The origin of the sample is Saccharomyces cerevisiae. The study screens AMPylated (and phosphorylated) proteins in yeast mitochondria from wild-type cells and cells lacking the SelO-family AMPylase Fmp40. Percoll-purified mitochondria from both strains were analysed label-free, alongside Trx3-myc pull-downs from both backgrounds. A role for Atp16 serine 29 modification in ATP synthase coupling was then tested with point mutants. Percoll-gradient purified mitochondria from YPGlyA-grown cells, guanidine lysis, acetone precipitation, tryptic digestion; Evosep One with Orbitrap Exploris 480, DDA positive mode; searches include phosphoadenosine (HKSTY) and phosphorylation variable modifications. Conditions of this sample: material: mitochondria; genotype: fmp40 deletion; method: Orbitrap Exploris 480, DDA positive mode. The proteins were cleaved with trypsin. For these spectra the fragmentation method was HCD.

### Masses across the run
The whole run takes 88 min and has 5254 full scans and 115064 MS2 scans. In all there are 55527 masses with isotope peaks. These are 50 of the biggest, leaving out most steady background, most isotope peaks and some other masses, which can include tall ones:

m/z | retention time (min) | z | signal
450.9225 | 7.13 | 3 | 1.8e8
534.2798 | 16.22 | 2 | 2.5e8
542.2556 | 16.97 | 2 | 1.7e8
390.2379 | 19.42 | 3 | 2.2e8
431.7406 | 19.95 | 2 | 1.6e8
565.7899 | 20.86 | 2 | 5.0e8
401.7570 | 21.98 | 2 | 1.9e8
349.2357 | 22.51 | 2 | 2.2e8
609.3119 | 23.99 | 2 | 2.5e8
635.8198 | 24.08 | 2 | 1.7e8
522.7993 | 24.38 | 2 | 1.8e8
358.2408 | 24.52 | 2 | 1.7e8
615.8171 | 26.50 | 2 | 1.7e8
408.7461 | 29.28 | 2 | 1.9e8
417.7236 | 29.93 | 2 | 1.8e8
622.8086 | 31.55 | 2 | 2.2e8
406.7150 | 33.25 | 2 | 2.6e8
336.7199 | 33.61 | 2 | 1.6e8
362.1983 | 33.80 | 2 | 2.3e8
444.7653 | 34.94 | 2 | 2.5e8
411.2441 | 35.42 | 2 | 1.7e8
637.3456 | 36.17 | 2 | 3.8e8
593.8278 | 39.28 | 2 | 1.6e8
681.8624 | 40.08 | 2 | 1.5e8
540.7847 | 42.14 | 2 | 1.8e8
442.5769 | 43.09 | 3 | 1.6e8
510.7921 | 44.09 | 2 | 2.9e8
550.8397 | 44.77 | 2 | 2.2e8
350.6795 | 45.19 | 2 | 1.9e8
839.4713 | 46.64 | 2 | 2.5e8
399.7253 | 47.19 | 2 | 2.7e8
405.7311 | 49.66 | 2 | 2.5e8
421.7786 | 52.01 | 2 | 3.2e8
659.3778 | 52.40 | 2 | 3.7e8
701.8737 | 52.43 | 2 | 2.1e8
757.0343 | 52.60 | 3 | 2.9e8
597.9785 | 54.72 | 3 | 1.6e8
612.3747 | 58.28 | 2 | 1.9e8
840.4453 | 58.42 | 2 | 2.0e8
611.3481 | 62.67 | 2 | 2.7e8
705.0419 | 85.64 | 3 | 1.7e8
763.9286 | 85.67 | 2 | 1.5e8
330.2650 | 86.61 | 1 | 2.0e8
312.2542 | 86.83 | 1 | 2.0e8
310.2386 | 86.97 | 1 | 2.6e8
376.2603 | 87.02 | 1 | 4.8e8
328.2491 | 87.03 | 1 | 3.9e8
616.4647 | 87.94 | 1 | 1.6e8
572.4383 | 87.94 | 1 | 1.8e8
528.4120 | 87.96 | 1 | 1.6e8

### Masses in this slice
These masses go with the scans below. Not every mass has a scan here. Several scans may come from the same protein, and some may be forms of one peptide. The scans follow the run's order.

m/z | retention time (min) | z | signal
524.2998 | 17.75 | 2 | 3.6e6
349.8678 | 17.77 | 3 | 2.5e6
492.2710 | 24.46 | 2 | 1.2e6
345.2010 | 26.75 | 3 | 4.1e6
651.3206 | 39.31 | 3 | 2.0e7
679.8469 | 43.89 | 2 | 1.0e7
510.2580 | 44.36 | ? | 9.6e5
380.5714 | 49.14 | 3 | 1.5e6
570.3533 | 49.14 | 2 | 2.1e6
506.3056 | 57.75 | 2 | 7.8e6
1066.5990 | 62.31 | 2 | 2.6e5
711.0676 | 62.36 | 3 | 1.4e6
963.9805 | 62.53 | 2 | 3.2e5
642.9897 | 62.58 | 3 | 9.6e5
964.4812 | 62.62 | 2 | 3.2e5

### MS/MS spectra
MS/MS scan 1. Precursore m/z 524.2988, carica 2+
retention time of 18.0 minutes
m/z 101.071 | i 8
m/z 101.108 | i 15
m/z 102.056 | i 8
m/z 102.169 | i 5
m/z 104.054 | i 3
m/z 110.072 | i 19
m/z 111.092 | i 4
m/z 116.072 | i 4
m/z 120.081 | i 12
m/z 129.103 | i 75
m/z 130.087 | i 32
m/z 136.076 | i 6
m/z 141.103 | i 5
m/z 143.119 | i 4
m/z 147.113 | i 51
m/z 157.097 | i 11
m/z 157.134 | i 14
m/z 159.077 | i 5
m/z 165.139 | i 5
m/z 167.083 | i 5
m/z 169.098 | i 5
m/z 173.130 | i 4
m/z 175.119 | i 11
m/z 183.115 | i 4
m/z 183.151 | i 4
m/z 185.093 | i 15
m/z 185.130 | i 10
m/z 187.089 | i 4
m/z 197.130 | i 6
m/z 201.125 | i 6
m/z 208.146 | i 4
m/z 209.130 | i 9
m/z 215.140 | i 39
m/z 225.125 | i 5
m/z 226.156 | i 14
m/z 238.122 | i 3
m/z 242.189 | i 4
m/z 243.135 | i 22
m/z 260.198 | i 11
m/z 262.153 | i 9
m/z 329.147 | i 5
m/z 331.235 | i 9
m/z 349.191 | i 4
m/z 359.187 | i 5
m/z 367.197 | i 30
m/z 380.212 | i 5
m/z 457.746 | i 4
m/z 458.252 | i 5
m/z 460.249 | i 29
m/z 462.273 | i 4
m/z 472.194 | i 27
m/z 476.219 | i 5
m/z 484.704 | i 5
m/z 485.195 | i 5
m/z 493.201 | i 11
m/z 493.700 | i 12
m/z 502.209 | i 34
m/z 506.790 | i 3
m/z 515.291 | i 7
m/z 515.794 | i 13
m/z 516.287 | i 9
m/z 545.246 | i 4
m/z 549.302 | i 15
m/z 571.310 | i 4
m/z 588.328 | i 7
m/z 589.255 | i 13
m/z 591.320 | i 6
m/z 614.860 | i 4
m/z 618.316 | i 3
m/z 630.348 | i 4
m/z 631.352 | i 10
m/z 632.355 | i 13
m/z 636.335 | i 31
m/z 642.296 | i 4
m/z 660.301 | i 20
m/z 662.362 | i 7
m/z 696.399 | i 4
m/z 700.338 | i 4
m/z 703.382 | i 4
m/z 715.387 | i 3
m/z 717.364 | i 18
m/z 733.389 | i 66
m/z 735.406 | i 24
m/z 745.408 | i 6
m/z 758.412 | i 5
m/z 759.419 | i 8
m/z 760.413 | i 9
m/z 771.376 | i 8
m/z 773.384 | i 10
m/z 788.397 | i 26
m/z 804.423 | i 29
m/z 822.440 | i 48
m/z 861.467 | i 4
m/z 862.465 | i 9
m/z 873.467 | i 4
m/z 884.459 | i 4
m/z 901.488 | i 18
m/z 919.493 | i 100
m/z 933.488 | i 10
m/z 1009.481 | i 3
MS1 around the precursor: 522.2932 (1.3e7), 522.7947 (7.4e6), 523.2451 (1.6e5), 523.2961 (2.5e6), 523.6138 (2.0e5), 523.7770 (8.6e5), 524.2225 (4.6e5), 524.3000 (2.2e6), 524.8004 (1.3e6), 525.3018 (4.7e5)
Ion assignments: 147.11 y(1)+ +K, 260.20 y(2)+ +L, 331.24 y(3)+ +A, 735.41 y(6)+ +FQE, 822.44 y(7)+ +S, 919.49 y(8)+ +P, 226.16 b(2)+ +KP, 717.36 b(6)+, 359.19 b(6)++, 788.40 b(7)+ +A, 901.49 b(8)+ +L, 129.10 y(1)-H2O+, 130.09 y(1)-NH3+, 242.19 y(2)-H2O+, 571.31 y(5)-NH3+, 804.42 y(7)-H2O+, 208.15 b(2)-H2O+, 209.13 b(2)-NH3+, 700.34 b(6)-NH3+, 771.38 b(7)-NH3+, 884.46 b(8)-NH3+, 101.11 a(1)+, 515.29 prec-H2O++, 329.15 int. QEA, 476.22 int. FQEA, 660.30 int. PSFQEA, 101.07 immonium Q, 102.06 immonium E, 120.08 immonium F
Possible sequences: {"KPSFQEALK": "secure, 99%"}
Protein: Small ribosomal subunit protein uS4m (NAM9, P27929)

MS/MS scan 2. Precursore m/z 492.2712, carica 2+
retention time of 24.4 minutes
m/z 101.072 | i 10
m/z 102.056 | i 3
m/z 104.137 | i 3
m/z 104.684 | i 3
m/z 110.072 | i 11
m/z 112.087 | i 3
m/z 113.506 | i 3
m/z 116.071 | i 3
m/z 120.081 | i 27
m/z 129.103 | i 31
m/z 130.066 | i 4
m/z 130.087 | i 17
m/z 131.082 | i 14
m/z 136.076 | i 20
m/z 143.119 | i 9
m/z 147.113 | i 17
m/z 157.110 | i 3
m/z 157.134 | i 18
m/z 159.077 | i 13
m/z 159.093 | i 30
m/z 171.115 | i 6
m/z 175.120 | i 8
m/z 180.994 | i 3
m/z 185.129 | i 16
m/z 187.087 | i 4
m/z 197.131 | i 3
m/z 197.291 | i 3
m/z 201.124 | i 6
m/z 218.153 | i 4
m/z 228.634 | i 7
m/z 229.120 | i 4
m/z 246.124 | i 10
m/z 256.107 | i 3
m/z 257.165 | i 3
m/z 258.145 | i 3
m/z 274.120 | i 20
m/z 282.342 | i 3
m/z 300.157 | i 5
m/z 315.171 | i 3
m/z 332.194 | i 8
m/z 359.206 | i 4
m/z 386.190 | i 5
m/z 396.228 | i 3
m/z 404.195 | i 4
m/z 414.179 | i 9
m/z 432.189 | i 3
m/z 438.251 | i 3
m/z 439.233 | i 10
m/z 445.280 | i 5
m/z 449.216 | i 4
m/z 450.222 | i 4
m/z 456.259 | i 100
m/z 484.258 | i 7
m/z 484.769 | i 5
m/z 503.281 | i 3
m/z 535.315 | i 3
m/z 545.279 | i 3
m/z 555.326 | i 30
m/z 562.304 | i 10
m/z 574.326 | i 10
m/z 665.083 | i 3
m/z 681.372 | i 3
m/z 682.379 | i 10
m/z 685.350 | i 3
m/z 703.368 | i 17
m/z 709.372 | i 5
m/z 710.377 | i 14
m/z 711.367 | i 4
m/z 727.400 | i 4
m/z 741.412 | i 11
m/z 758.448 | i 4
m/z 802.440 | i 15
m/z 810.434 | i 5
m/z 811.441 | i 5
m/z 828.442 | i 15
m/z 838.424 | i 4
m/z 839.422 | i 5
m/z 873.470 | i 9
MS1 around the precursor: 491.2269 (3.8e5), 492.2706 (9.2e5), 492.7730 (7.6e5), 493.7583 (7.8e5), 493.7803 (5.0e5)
Ion assignments: 147.11 y(1)+ +K, 535.32 y(4)+ +LFQ, 449.22 b(3)+ +RYE, 562.30 b(4)+ +L, 709.37 b(5)+ +F, 129.10 y(1)-H2O+, 130.09 y(1)-NH3+, 258.15 y(2)-NH3+, 432.19 b(3)-NH3+, 545.28 b(4)-NH3+, 681.37 a(5)+, 101.07 immonium Q, 102.06 immonium E, 112.09 immonium R-NH3, 120.08 immonium F, 136.08 immonium Y
Possible sequences: {"RYELFQK": "probable, 90%"}
Protein: Altered inheritance rate of mitochondria protein 25 (AIM25, P47140)

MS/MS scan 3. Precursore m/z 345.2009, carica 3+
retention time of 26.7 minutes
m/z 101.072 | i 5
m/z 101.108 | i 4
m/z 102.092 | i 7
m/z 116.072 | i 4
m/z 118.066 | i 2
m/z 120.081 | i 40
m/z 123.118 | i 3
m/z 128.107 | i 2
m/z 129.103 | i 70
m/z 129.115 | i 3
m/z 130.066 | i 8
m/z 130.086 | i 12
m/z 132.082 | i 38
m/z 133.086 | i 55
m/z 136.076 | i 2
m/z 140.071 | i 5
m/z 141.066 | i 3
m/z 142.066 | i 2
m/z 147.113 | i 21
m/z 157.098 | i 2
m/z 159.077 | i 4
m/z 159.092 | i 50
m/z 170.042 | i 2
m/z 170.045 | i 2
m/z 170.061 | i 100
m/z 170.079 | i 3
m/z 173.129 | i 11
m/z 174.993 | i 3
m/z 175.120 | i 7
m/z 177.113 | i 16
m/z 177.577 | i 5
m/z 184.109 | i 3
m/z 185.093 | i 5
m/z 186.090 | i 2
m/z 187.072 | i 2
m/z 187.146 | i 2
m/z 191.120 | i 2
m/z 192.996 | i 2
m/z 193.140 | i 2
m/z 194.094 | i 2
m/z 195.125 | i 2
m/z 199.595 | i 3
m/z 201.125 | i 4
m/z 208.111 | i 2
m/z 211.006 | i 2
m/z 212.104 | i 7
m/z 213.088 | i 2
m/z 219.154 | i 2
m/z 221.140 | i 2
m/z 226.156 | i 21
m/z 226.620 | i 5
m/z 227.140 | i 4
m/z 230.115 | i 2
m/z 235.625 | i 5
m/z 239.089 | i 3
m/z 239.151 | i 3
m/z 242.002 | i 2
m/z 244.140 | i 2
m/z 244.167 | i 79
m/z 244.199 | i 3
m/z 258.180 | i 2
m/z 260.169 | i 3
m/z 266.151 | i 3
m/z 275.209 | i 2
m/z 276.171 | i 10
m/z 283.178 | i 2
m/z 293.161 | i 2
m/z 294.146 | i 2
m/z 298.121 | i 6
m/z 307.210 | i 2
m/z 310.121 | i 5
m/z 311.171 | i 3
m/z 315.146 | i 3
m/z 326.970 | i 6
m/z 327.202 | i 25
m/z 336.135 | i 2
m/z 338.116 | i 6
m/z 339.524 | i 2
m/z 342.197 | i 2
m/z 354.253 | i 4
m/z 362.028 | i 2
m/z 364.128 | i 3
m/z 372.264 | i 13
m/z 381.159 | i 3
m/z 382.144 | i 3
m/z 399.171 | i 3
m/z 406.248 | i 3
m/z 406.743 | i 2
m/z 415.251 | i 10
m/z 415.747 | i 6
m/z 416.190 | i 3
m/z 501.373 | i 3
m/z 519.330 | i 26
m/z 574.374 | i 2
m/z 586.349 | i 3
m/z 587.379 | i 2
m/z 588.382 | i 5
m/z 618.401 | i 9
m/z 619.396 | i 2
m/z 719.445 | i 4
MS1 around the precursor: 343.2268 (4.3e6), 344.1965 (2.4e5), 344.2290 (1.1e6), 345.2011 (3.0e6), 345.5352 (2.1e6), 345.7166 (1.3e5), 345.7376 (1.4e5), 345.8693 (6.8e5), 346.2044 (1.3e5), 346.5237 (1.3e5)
Ion assignments: 147.11 y(1)+ +K, 244.17 y(2)+ +P, 372.26 y(3)+ +K, 519.33 y(4)+ +F, 260.17 y(4)++, 618.40 y(5)+ +V, 719.45 y(6)+ +T, 315.15 b(2)+ +WQ, 416.19 b(3)+ +T, 129.10 y(1)-H2O+, 130.09 y(1)-NH3+, 226.16 y(2)-H2O+, 227.14 y(2)-NH3+, 354.25 y(3)-H2O+, 415.25 y(7)-H2O++, 415.75 y(7)-NH3++, 298.12 b(2)-NH3+, 399.17 b(3)-NH3+, 339.52 prec-NH3+++, 101.07 immonium Q, 101.11 immonium K, 120.08 immonium F, 159.09 immonium W
Possible sequences: {"WQTVFKPK": "secure, 99%"}
Protein: Small ribosomal subunit protein uS4m (NAM9, P27929)

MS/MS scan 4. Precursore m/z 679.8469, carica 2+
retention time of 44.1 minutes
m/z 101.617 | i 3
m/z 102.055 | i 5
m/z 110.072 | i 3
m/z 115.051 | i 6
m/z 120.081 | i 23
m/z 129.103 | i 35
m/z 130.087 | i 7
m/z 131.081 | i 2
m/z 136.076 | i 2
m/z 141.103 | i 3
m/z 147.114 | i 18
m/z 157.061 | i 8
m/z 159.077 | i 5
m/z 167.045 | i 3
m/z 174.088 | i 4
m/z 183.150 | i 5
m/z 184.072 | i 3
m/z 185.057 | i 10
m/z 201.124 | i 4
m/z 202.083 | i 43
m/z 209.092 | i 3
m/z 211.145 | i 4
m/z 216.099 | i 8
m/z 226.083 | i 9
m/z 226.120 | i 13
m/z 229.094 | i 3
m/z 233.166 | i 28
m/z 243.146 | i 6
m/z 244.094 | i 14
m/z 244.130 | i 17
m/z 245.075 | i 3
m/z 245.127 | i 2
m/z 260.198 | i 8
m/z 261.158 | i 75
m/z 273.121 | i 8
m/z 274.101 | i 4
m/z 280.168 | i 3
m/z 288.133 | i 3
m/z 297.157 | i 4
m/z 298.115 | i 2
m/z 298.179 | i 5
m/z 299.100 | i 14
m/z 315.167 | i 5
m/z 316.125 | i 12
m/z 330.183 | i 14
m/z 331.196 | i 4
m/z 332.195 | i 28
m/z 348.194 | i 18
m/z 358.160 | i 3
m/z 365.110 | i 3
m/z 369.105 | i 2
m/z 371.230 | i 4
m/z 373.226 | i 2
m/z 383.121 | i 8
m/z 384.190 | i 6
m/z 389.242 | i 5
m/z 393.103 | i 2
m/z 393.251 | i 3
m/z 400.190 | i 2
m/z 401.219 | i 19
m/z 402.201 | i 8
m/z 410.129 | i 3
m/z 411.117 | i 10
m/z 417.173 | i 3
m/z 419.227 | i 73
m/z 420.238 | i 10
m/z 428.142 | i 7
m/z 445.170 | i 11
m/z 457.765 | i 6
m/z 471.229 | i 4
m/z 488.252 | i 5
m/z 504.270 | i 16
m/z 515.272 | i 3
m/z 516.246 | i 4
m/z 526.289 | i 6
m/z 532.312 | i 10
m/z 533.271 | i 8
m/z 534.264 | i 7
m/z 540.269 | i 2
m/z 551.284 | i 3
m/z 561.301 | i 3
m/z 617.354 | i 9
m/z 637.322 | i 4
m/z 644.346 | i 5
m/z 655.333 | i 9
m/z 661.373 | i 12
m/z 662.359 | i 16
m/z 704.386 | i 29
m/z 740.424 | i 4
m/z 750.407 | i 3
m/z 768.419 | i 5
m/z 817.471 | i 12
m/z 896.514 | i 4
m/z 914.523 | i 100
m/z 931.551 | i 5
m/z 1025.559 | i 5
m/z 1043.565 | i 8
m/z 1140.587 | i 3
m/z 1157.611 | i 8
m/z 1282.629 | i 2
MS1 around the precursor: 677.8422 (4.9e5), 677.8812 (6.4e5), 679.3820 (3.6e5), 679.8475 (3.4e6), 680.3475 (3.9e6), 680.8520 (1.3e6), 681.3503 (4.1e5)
Ion assignments: 147.11 y(1)+ +K, 260.20 y(2)+ +L, 389.24 y(3)+ +E, 504.27 y(4)+ +D, 617.35 y(5)+ +I, 704.39 y(6)+ +S, 817.47 y(7)+ +L, 914.52 y(8)+ +P, 457.77 y(8)++, 1043.57 y(9)+ +E, 1157.61 y(10)+ +N, 202.08 b(2)+ +SN, 316.13 b(3)+ +N, 445.17 b(4)+ +E, 129.10 y(1)-H2O+, 130.09 y(1)-NH3+, 371.23 y(3)-H2O+, 896.51 y(8)-H2O+, 1025.56 y(9)-H2O+, 1140.59 y(10)-NH3+, 184.07 b(2)-H2O+, 185.06 b(2)-NH3+, 298.12 b(3)-H2O+, 299.10 b(3)-NH3+, 428.14 b(4)-NH3+, 174.09 a(2)+, 288.13 a(3)+, 417.17 a(4)+, 280.17 int. PLS-H2O, 298.18 int. PLS, 358.16 int. IDE, 526.29 int. PLSID, 655.33 int. PLSIDE, 102.06 immonium E
Possible sequences: {"SNNEPLSIDELK": "secure, 99%"}
Protein: Small ribosomal subunit protein uS4m (NAM9, P27929)

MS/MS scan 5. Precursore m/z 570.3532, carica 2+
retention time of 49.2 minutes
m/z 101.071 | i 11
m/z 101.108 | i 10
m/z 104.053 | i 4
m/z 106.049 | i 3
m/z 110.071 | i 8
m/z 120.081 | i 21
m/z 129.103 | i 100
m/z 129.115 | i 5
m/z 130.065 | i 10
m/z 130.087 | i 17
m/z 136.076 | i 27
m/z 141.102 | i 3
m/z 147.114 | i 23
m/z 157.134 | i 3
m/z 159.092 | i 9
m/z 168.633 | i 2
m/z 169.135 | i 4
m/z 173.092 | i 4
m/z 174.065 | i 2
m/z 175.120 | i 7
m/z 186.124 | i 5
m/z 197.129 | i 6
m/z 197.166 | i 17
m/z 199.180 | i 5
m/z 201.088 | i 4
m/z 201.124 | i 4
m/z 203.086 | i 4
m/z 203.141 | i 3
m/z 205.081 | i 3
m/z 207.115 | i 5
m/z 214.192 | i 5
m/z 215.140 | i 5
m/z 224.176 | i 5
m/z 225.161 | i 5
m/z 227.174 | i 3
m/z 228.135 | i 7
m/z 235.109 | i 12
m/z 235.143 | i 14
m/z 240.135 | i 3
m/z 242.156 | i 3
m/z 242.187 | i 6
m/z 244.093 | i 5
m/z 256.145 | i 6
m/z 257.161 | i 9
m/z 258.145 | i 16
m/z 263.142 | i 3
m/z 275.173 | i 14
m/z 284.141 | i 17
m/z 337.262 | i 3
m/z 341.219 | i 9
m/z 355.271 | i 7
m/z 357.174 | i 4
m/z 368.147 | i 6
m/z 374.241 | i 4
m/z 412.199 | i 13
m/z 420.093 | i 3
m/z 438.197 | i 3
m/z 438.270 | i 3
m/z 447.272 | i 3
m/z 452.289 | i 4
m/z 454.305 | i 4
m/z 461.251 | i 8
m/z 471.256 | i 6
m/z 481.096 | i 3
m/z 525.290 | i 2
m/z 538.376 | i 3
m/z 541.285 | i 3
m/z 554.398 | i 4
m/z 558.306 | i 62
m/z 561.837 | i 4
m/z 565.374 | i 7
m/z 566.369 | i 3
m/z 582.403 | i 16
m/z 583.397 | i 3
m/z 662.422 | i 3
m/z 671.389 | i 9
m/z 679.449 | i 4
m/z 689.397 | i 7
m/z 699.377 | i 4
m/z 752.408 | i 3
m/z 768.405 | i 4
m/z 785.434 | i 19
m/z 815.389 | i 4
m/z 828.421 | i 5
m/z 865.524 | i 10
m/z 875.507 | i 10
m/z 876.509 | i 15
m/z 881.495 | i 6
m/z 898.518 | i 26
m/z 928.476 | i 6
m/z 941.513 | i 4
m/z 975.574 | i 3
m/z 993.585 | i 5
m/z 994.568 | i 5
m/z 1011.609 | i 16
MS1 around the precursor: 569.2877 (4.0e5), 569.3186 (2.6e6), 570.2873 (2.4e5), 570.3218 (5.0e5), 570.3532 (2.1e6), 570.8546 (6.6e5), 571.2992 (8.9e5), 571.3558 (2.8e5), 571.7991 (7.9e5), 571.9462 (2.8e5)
Ion assignments: 147.11 y(1)+ +K, 275.17 y(2)+ +Q, 461.25 y(3)+ +W, 558.31 y(4)+ +P, 671.39 y(5)+ +L, 785.43 y(6)+ +N, 898.52 y(7)+ +I, 1011.61 y(8)+ +L, 242.19 b(2)+ +KL, 355.27 b(3)+ +I, 582.40 b(5)+ +NL, 679.45 b(6)+ +P, 865.52 b(7)+ +W, 993.59 b(8)+ +Q, 129.10 y(1)-H2O+, 130.09 y(1)-NH3+, 257.16 y(2)-H2O+, 258.15 y(2)-NH3+, 541.29 y(4)-NH3+, 768.41 y(6)-NH3+, 881.50 y(7)-NH3+, 994.57 y(8)-NH3+, 224.18 b(2)-H2O+, 225.16 b(2)-NH3+, 337.26 b(3)-H2O+, 452.29 b(4)-NH3+, 565.37 b(5)-NH3+, 662.42 b(6)-NH3+, 975.57 b(8)-H2O+, 101.11 a(1)+, 214.19 a(2)+, 561.84 prec-NH3++, 199.18 int. LI-CO, 227.17 int. LI, 228.14 int. IN, 256.15 int. PW-CO, 284.14 int. PW, 341.22 int. LIN, 412.20 int. PWQ, 438.27 int. INLP, 454.31 int. LINL, 101.07 immonium Q, 159.09 immonium W
Possible sequences: {"KLINLPWQK": "secure, 99%"}
Protein: Small ribosomal subunit protein uS4m (NAM9, P27929)

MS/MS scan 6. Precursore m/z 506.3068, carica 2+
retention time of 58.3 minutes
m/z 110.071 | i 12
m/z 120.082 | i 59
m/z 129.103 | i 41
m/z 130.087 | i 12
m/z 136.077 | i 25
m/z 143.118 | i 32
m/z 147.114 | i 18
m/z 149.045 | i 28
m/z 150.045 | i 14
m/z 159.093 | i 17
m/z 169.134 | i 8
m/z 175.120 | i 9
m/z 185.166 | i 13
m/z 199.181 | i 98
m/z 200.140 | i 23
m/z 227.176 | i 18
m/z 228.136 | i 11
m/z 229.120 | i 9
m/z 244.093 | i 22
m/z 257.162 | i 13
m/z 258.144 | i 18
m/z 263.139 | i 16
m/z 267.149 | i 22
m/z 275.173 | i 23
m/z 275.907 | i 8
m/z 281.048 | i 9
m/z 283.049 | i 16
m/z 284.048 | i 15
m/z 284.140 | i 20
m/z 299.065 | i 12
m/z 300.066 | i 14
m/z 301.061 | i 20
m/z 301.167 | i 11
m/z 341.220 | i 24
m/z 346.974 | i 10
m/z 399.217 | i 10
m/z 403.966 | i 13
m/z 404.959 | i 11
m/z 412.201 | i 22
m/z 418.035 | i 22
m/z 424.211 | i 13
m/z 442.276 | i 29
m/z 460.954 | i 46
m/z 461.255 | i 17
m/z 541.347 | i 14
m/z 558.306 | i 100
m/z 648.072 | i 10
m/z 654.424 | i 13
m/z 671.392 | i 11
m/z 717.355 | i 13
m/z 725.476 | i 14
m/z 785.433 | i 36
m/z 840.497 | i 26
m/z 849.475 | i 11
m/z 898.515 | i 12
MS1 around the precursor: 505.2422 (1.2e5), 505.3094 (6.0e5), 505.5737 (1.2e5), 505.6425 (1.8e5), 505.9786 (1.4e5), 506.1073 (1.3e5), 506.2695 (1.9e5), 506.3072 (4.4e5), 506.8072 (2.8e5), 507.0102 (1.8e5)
Compared with scan 5, this peptide measures about 128.09 Da lighter. Recurring here: scan 5's y(1)+, y(2)+, y(3)+, y(4)+, y(5)+, y(6)+ and y(7)+. Shifted by that mass: that scan's b(3)+ to 227.18 (b(2)+ here).
Ion assignments: 147.11 y(1)+ +K, 275.17 y(2)+ +Q, 461.26 y(3)+ +W, 558.31 y(4)+ +P, 671.39 y(5)+ +L, 785.43 y(6)+ +N, 898.52 y(7)+ +I, 227.18 b(2)+ +LI, 341.22 b(3)+ +N, 129.10 y(1)-H2O+, 130.09 y(1)-NH3+, 257.16 y(2)-H2O+, 258.14 y(2)-NH3+, 199.18 a(2)+, 412.20 int. PWQ, 159.09 immonium W
Possible sequences: {"LINLPWQK": "secure, 99%"}
Protein: Small ribosomal subunit protein uS4m (NAM9, P27929)

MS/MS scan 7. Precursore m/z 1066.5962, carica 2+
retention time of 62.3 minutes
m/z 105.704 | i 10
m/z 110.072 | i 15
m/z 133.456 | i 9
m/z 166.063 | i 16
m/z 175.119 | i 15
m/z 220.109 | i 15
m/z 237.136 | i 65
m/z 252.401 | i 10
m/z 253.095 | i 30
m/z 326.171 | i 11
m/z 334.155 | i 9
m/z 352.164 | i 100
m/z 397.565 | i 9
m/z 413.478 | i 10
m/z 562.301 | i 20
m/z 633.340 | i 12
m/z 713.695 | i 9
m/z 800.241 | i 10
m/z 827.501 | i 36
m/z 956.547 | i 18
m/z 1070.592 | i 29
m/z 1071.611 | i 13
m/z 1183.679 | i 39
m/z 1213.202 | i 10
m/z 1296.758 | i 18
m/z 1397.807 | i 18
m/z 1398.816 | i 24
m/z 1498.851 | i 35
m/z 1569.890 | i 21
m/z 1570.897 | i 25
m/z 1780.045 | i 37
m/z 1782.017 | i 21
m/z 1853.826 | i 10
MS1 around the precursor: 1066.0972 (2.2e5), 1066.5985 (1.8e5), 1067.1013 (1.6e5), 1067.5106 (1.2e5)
Ion assignments: 175.12 y(1)+ +R, 827.50 y(7)+, 956.55 y(8)+ +E, 1070.59 y(9)+ +N, 1183.68 y(10)+ +L, 1296.76 y(11)+ +I, 1397.81 y(12)+ +T, 1498.85 y(13)+ +T, 1569.89 y(14)+ +A, 1780.05 y(16)+ +PI, 237.14 b(2)+ +VH, 352.16 b(3)+ +D, 562.30 b(5)+ +PI, 633.34 b(6)+ +A, 334.16 b(3)-H2O+, 253.10 int. HD, 326.17 int. DPI, 110.07 immonium H, 1398.82 y(12)+ M+1, 1570.90 y(14)+ M+1
Possible sequences: {"VHDPIATTILNEPTVIIER via the M+1 peak": "secure, 99%"}
Protein: Altered inheritance rate of mitochondria protein 25 (AIM25, P47140)

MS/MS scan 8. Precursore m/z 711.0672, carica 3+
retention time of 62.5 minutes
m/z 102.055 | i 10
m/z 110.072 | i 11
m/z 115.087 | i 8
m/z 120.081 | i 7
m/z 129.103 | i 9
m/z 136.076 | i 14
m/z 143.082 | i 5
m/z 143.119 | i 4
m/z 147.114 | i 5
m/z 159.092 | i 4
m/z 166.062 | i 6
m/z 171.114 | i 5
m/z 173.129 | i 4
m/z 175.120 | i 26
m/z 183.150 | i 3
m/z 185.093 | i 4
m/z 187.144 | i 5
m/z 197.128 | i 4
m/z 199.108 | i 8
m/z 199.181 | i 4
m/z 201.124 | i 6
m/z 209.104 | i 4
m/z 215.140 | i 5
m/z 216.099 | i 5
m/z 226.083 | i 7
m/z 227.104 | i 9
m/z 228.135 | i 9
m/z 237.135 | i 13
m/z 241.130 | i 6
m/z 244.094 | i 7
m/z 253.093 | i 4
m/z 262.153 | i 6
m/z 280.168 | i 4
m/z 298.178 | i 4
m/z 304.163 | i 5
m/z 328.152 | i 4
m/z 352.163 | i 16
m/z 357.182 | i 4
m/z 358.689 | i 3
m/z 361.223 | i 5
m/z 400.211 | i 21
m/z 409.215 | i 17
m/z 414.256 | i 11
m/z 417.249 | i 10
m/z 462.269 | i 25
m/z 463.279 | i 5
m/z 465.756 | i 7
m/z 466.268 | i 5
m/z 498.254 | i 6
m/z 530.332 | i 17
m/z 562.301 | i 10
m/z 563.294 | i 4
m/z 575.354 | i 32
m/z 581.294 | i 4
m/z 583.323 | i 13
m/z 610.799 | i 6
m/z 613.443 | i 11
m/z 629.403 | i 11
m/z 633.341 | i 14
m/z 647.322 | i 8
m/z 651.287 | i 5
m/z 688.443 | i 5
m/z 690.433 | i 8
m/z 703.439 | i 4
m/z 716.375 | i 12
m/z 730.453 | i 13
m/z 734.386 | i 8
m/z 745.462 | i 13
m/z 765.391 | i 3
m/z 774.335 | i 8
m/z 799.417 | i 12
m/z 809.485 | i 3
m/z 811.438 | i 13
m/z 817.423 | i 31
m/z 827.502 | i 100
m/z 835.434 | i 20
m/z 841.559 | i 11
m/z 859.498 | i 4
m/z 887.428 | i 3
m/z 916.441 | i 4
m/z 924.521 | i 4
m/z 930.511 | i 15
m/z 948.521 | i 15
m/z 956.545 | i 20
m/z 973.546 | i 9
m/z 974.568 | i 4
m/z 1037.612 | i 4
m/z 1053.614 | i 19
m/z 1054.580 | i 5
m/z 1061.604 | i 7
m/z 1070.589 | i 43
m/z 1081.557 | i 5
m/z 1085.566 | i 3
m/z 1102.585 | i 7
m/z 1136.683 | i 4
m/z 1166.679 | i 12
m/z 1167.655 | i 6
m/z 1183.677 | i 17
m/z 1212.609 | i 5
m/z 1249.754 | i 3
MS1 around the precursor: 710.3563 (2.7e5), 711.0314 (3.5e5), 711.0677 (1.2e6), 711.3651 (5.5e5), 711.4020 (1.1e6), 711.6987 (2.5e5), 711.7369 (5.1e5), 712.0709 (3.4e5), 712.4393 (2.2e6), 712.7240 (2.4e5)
Ion assignments: 175.12 y(1)+ +R, 304.16 y(2)+ +E, 417.25 y(3)+ +I, 530.33 y(4)+ +I, 629.40 y(5)+ +V, 730.45 y(6)+ +T, 827.50 y(7)+ +P, 414.26 y(7)++, 956.55 y(8)+ +E, 1070.59 y(9)+ +N, 1183.68 y(10)+ +L, 237.14 b(2)+ +VH, 352.16 b(3)+ +D, 562.30 b(5)+ +PI, 633.34 b(6)+ +A, 734.39 b(7)+ +T, 835.43 b(8)+ +T, 948.52 b(9)+ +I, 1061.60 b(10)+ +L, 809.49 y(7)-H2O+, 716.38 b(7)-H2O+, 358.69 b(7)-H2O++, 817.42 b(8)-H2O+, 409.22 b(8)-H2O++, 930.51 b(9)-H2O+, 465.76 b(9)-H2O++, 171.11 int. PT-CO, 173.13 int. TV-CO, 187.14 int. TI-CO, 197.13 int. TI-H2O, 199.11 int. PT, 201.12 int. TV, 215.14 int. TI, 216.10 int. NE-CO, 226.08 int. NE-H2O, 227.10 int. EP, 228.14 int. LN, 244.09 int. NE, 253.09 int. HD, 280.17 int. PTV-H2O, 298.18 int. PTV, 328.15 int. EPT, 357.18 int. LNE, 102.06 immonium E, 110.07 immonium H
Possible sequences: {"VHDPIATTILNEPTVIIER": "secure, 99%"}
Protein: Altered inheritance rate of mitochondria protein 25 (AIM25, P47140)

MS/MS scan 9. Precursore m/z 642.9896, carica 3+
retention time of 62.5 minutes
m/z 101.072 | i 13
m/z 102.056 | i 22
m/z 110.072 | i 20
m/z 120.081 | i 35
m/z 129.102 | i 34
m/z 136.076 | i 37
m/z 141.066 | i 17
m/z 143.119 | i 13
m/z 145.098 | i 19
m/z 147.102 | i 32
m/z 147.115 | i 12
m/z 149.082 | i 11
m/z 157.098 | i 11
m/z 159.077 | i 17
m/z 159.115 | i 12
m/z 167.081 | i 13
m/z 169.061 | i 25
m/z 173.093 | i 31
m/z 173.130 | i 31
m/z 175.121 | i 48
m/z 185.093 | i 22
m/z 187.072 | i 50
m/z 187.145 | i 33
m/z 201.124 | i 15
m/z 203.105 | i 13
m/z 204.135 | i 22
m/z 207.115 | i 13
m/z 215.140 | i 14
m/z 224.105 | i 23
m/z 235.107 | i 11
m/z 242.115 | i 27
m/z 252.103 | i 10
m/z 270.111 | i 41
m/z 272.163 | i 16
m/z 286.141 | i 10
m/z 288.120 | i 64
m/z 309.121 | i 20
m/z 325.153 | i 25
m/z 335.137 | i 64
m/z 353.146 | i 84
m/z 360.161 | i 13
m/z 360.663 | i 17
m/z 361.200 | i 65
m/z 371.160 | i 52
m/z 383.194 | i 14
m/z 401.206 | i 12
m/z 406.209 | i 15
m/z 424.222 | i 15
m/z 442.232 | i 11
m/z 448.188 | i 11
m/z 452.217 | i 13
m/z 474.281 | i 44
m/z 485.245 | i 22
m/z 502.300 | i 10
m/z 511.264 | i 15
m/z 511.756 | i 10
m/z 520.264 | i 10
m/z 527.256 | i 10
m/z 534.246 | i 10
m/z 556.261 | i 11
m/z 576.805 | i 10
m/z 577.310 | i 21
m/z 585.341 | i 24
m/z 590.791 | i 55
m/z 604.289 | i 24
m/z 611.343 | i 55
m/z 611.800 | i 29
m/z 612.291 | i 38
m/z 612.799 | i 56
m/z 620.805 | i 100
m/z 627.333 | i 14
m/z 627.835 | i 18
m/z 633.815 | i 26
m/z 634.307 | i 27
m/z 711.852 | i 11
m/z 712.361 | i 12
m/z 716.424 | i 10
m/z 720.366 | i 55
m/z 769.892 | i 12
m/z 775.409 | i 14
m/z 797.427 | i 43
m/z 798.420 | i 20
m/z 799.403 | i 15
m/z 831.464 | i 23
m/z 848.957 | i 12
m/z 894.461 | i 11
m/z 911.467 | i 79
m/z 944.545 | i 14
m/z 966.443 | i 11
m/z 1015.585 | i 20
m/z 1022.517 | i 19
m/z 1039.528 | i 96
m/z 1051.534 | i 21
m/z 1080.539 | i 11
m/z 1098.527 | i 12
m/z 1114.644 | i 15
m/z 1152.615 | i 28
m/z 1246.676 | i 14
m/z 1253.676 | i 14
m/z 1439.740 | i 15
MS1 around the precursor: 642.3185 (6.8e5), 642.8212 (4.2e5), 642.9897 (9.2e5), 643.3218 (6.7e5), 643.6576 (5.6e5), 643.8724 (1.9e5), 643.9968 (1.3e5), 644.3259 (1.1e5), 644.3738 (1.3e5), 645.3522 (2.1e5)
Ion assignments: 175.12 y(1)+ +R, 361.20 y(2)+ +W, 474.28 y(3)+ +L, 611.34 y(4)+ +H, 797.43 y(5)+ +W, 911.47 y(6)+ +N, 1039.53 y(7)+ +Q, 520.26 y(7)++, 1152.62 y(8)+ +I, 576.81 y(8)++, 1253.68 y(9)+ +T, 627.33 y(9)++, 1439.74 y(11)+ +GE, 720.37 y(11)++, 769.89 y(12)++ +V, 187.07 b(2)+ +EG, 288.12 b(3)+ +T, 511.76 y(7)-NH3++, 711.85 y(11)-NH3++, 169.06 b(2)-H2O+, 270.11 b(3)-H2O+, 371.16 b(4)-H2O+, 527.26 b(6)-H2O+, 102.06 a(1)+, 159.08 a(2)+, 286.14 int. VGE, 401.21 int. GETI, 101.07 immonium Q, 110.07 immonium H, 627.84 y(9)++ M+1
Possible sequences: {"EGTTVGETIQNWHLWR": "secure, 99%"}
Protein: Altered inheritance rate of mitochondria protein 25 (AIM25, P47140)

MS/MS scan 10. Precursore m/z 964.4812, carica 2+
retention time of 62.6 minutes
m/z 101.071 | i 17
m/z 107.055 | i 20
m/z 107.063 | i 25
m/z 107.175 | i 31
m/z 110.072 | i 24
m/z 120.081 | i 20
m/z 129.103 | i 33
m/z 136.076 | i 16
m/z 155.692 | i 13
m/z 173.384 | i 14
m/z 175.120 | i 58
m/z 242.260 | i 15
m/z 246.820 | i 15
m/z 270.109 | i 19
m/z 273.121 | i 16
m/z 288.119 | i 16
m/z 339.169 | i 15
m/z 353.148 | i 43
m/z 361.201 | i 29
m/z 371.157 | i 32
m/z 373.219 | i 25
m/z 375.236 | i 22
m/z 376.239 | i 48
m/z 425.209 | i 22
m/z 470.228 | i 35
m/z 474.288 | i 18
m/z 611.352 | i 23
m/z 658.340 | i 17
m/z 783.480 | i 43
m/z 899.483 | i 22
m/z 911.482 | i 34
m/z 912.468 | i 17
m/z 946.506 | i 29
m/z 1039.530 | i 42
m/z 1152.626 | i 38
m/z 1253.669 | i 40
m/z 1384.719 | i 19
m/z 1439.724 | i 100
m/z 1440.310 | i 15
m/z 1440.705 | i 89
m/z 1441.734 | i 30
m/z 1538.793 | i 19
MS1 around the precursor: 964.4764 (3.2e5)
Ion assignments: 175.12 y(1)+ +R, 361.20 y(2)+ +W, 474.29 y(3)+ +L, 611.35 y(4)+ +H, 911.48 y(6)+ +NW, 1039.53 y(7)+ +Q, 1152.63 y(8)+ +I, 1253.67 y(9)+ +T, 1439.72 y(11)+ +GE, 1538.79 y(12)+ +V, 288.12 b(3)+ +EGT, 270.11 b(3)-H2O+, 371.16 b(4)-H2O+, 470.23 b(5)-H2O+, 101.07 immonium Q, 110.07 immonium H
Possible sequences: {"EGTTVGETIQNWHLWR via the M+1 peak": "secure, 99%"}
Protein: Altered inheritance rate of mitochondria protein 25 (AIM25, P47140)

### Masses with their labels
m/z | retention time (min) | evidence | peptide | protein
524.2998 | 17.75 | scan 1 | KPSFQEALK | NAM9
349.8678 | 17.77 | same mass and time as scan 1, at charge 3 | KPSFQEALK | NAM9
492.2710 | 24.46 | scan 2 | RYELFQK | AIM25
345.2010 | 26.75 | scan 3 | WQTVFKPK | NAM9
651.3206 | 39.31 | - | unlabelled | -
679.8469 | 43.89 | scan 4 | SNNEPLSIDELK | NAM9
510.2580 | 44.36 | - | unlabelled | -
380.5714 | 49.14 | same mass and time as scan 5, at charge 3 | KLINLPWQK | NAM9
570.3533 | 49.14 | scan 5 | KLINLPWQK | NAM9
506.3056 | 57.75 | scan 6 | LINLPWQK | NAM9
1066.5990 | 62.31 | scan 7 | VHDPIATTILNEPTVIIER via the M+1 peak | AIM25
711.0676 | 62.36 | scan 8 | VHDPIATTILNEPTVIIER | AIM25
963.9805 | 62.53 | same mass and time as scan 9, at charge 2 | EGTTVGETIQNWHLWR | AIM25
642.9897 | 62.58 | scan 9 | EGTTVGETIQNWHLWR | AIM25
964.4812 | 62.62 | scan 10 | EGTTVGETIQNWHLWR via the M+1 peak | AIM25

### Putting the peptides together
- Scans 1, 3, 4, 5 and 6: 5 peptides of Small ribosomal subunit protein uS4m (NAM9, P27929). These scans cover residues 65-72, 165-173, 258-269 and 400-408 of its 486 residues.
- Scans 2, 7, 8, 9 and 10: 3 peptides of Altered inheritance rate of mitochondria protein 25 (AIM25, P47140). These scans cover residues 67-85, 187-202 and 204-210 of its 327 residues.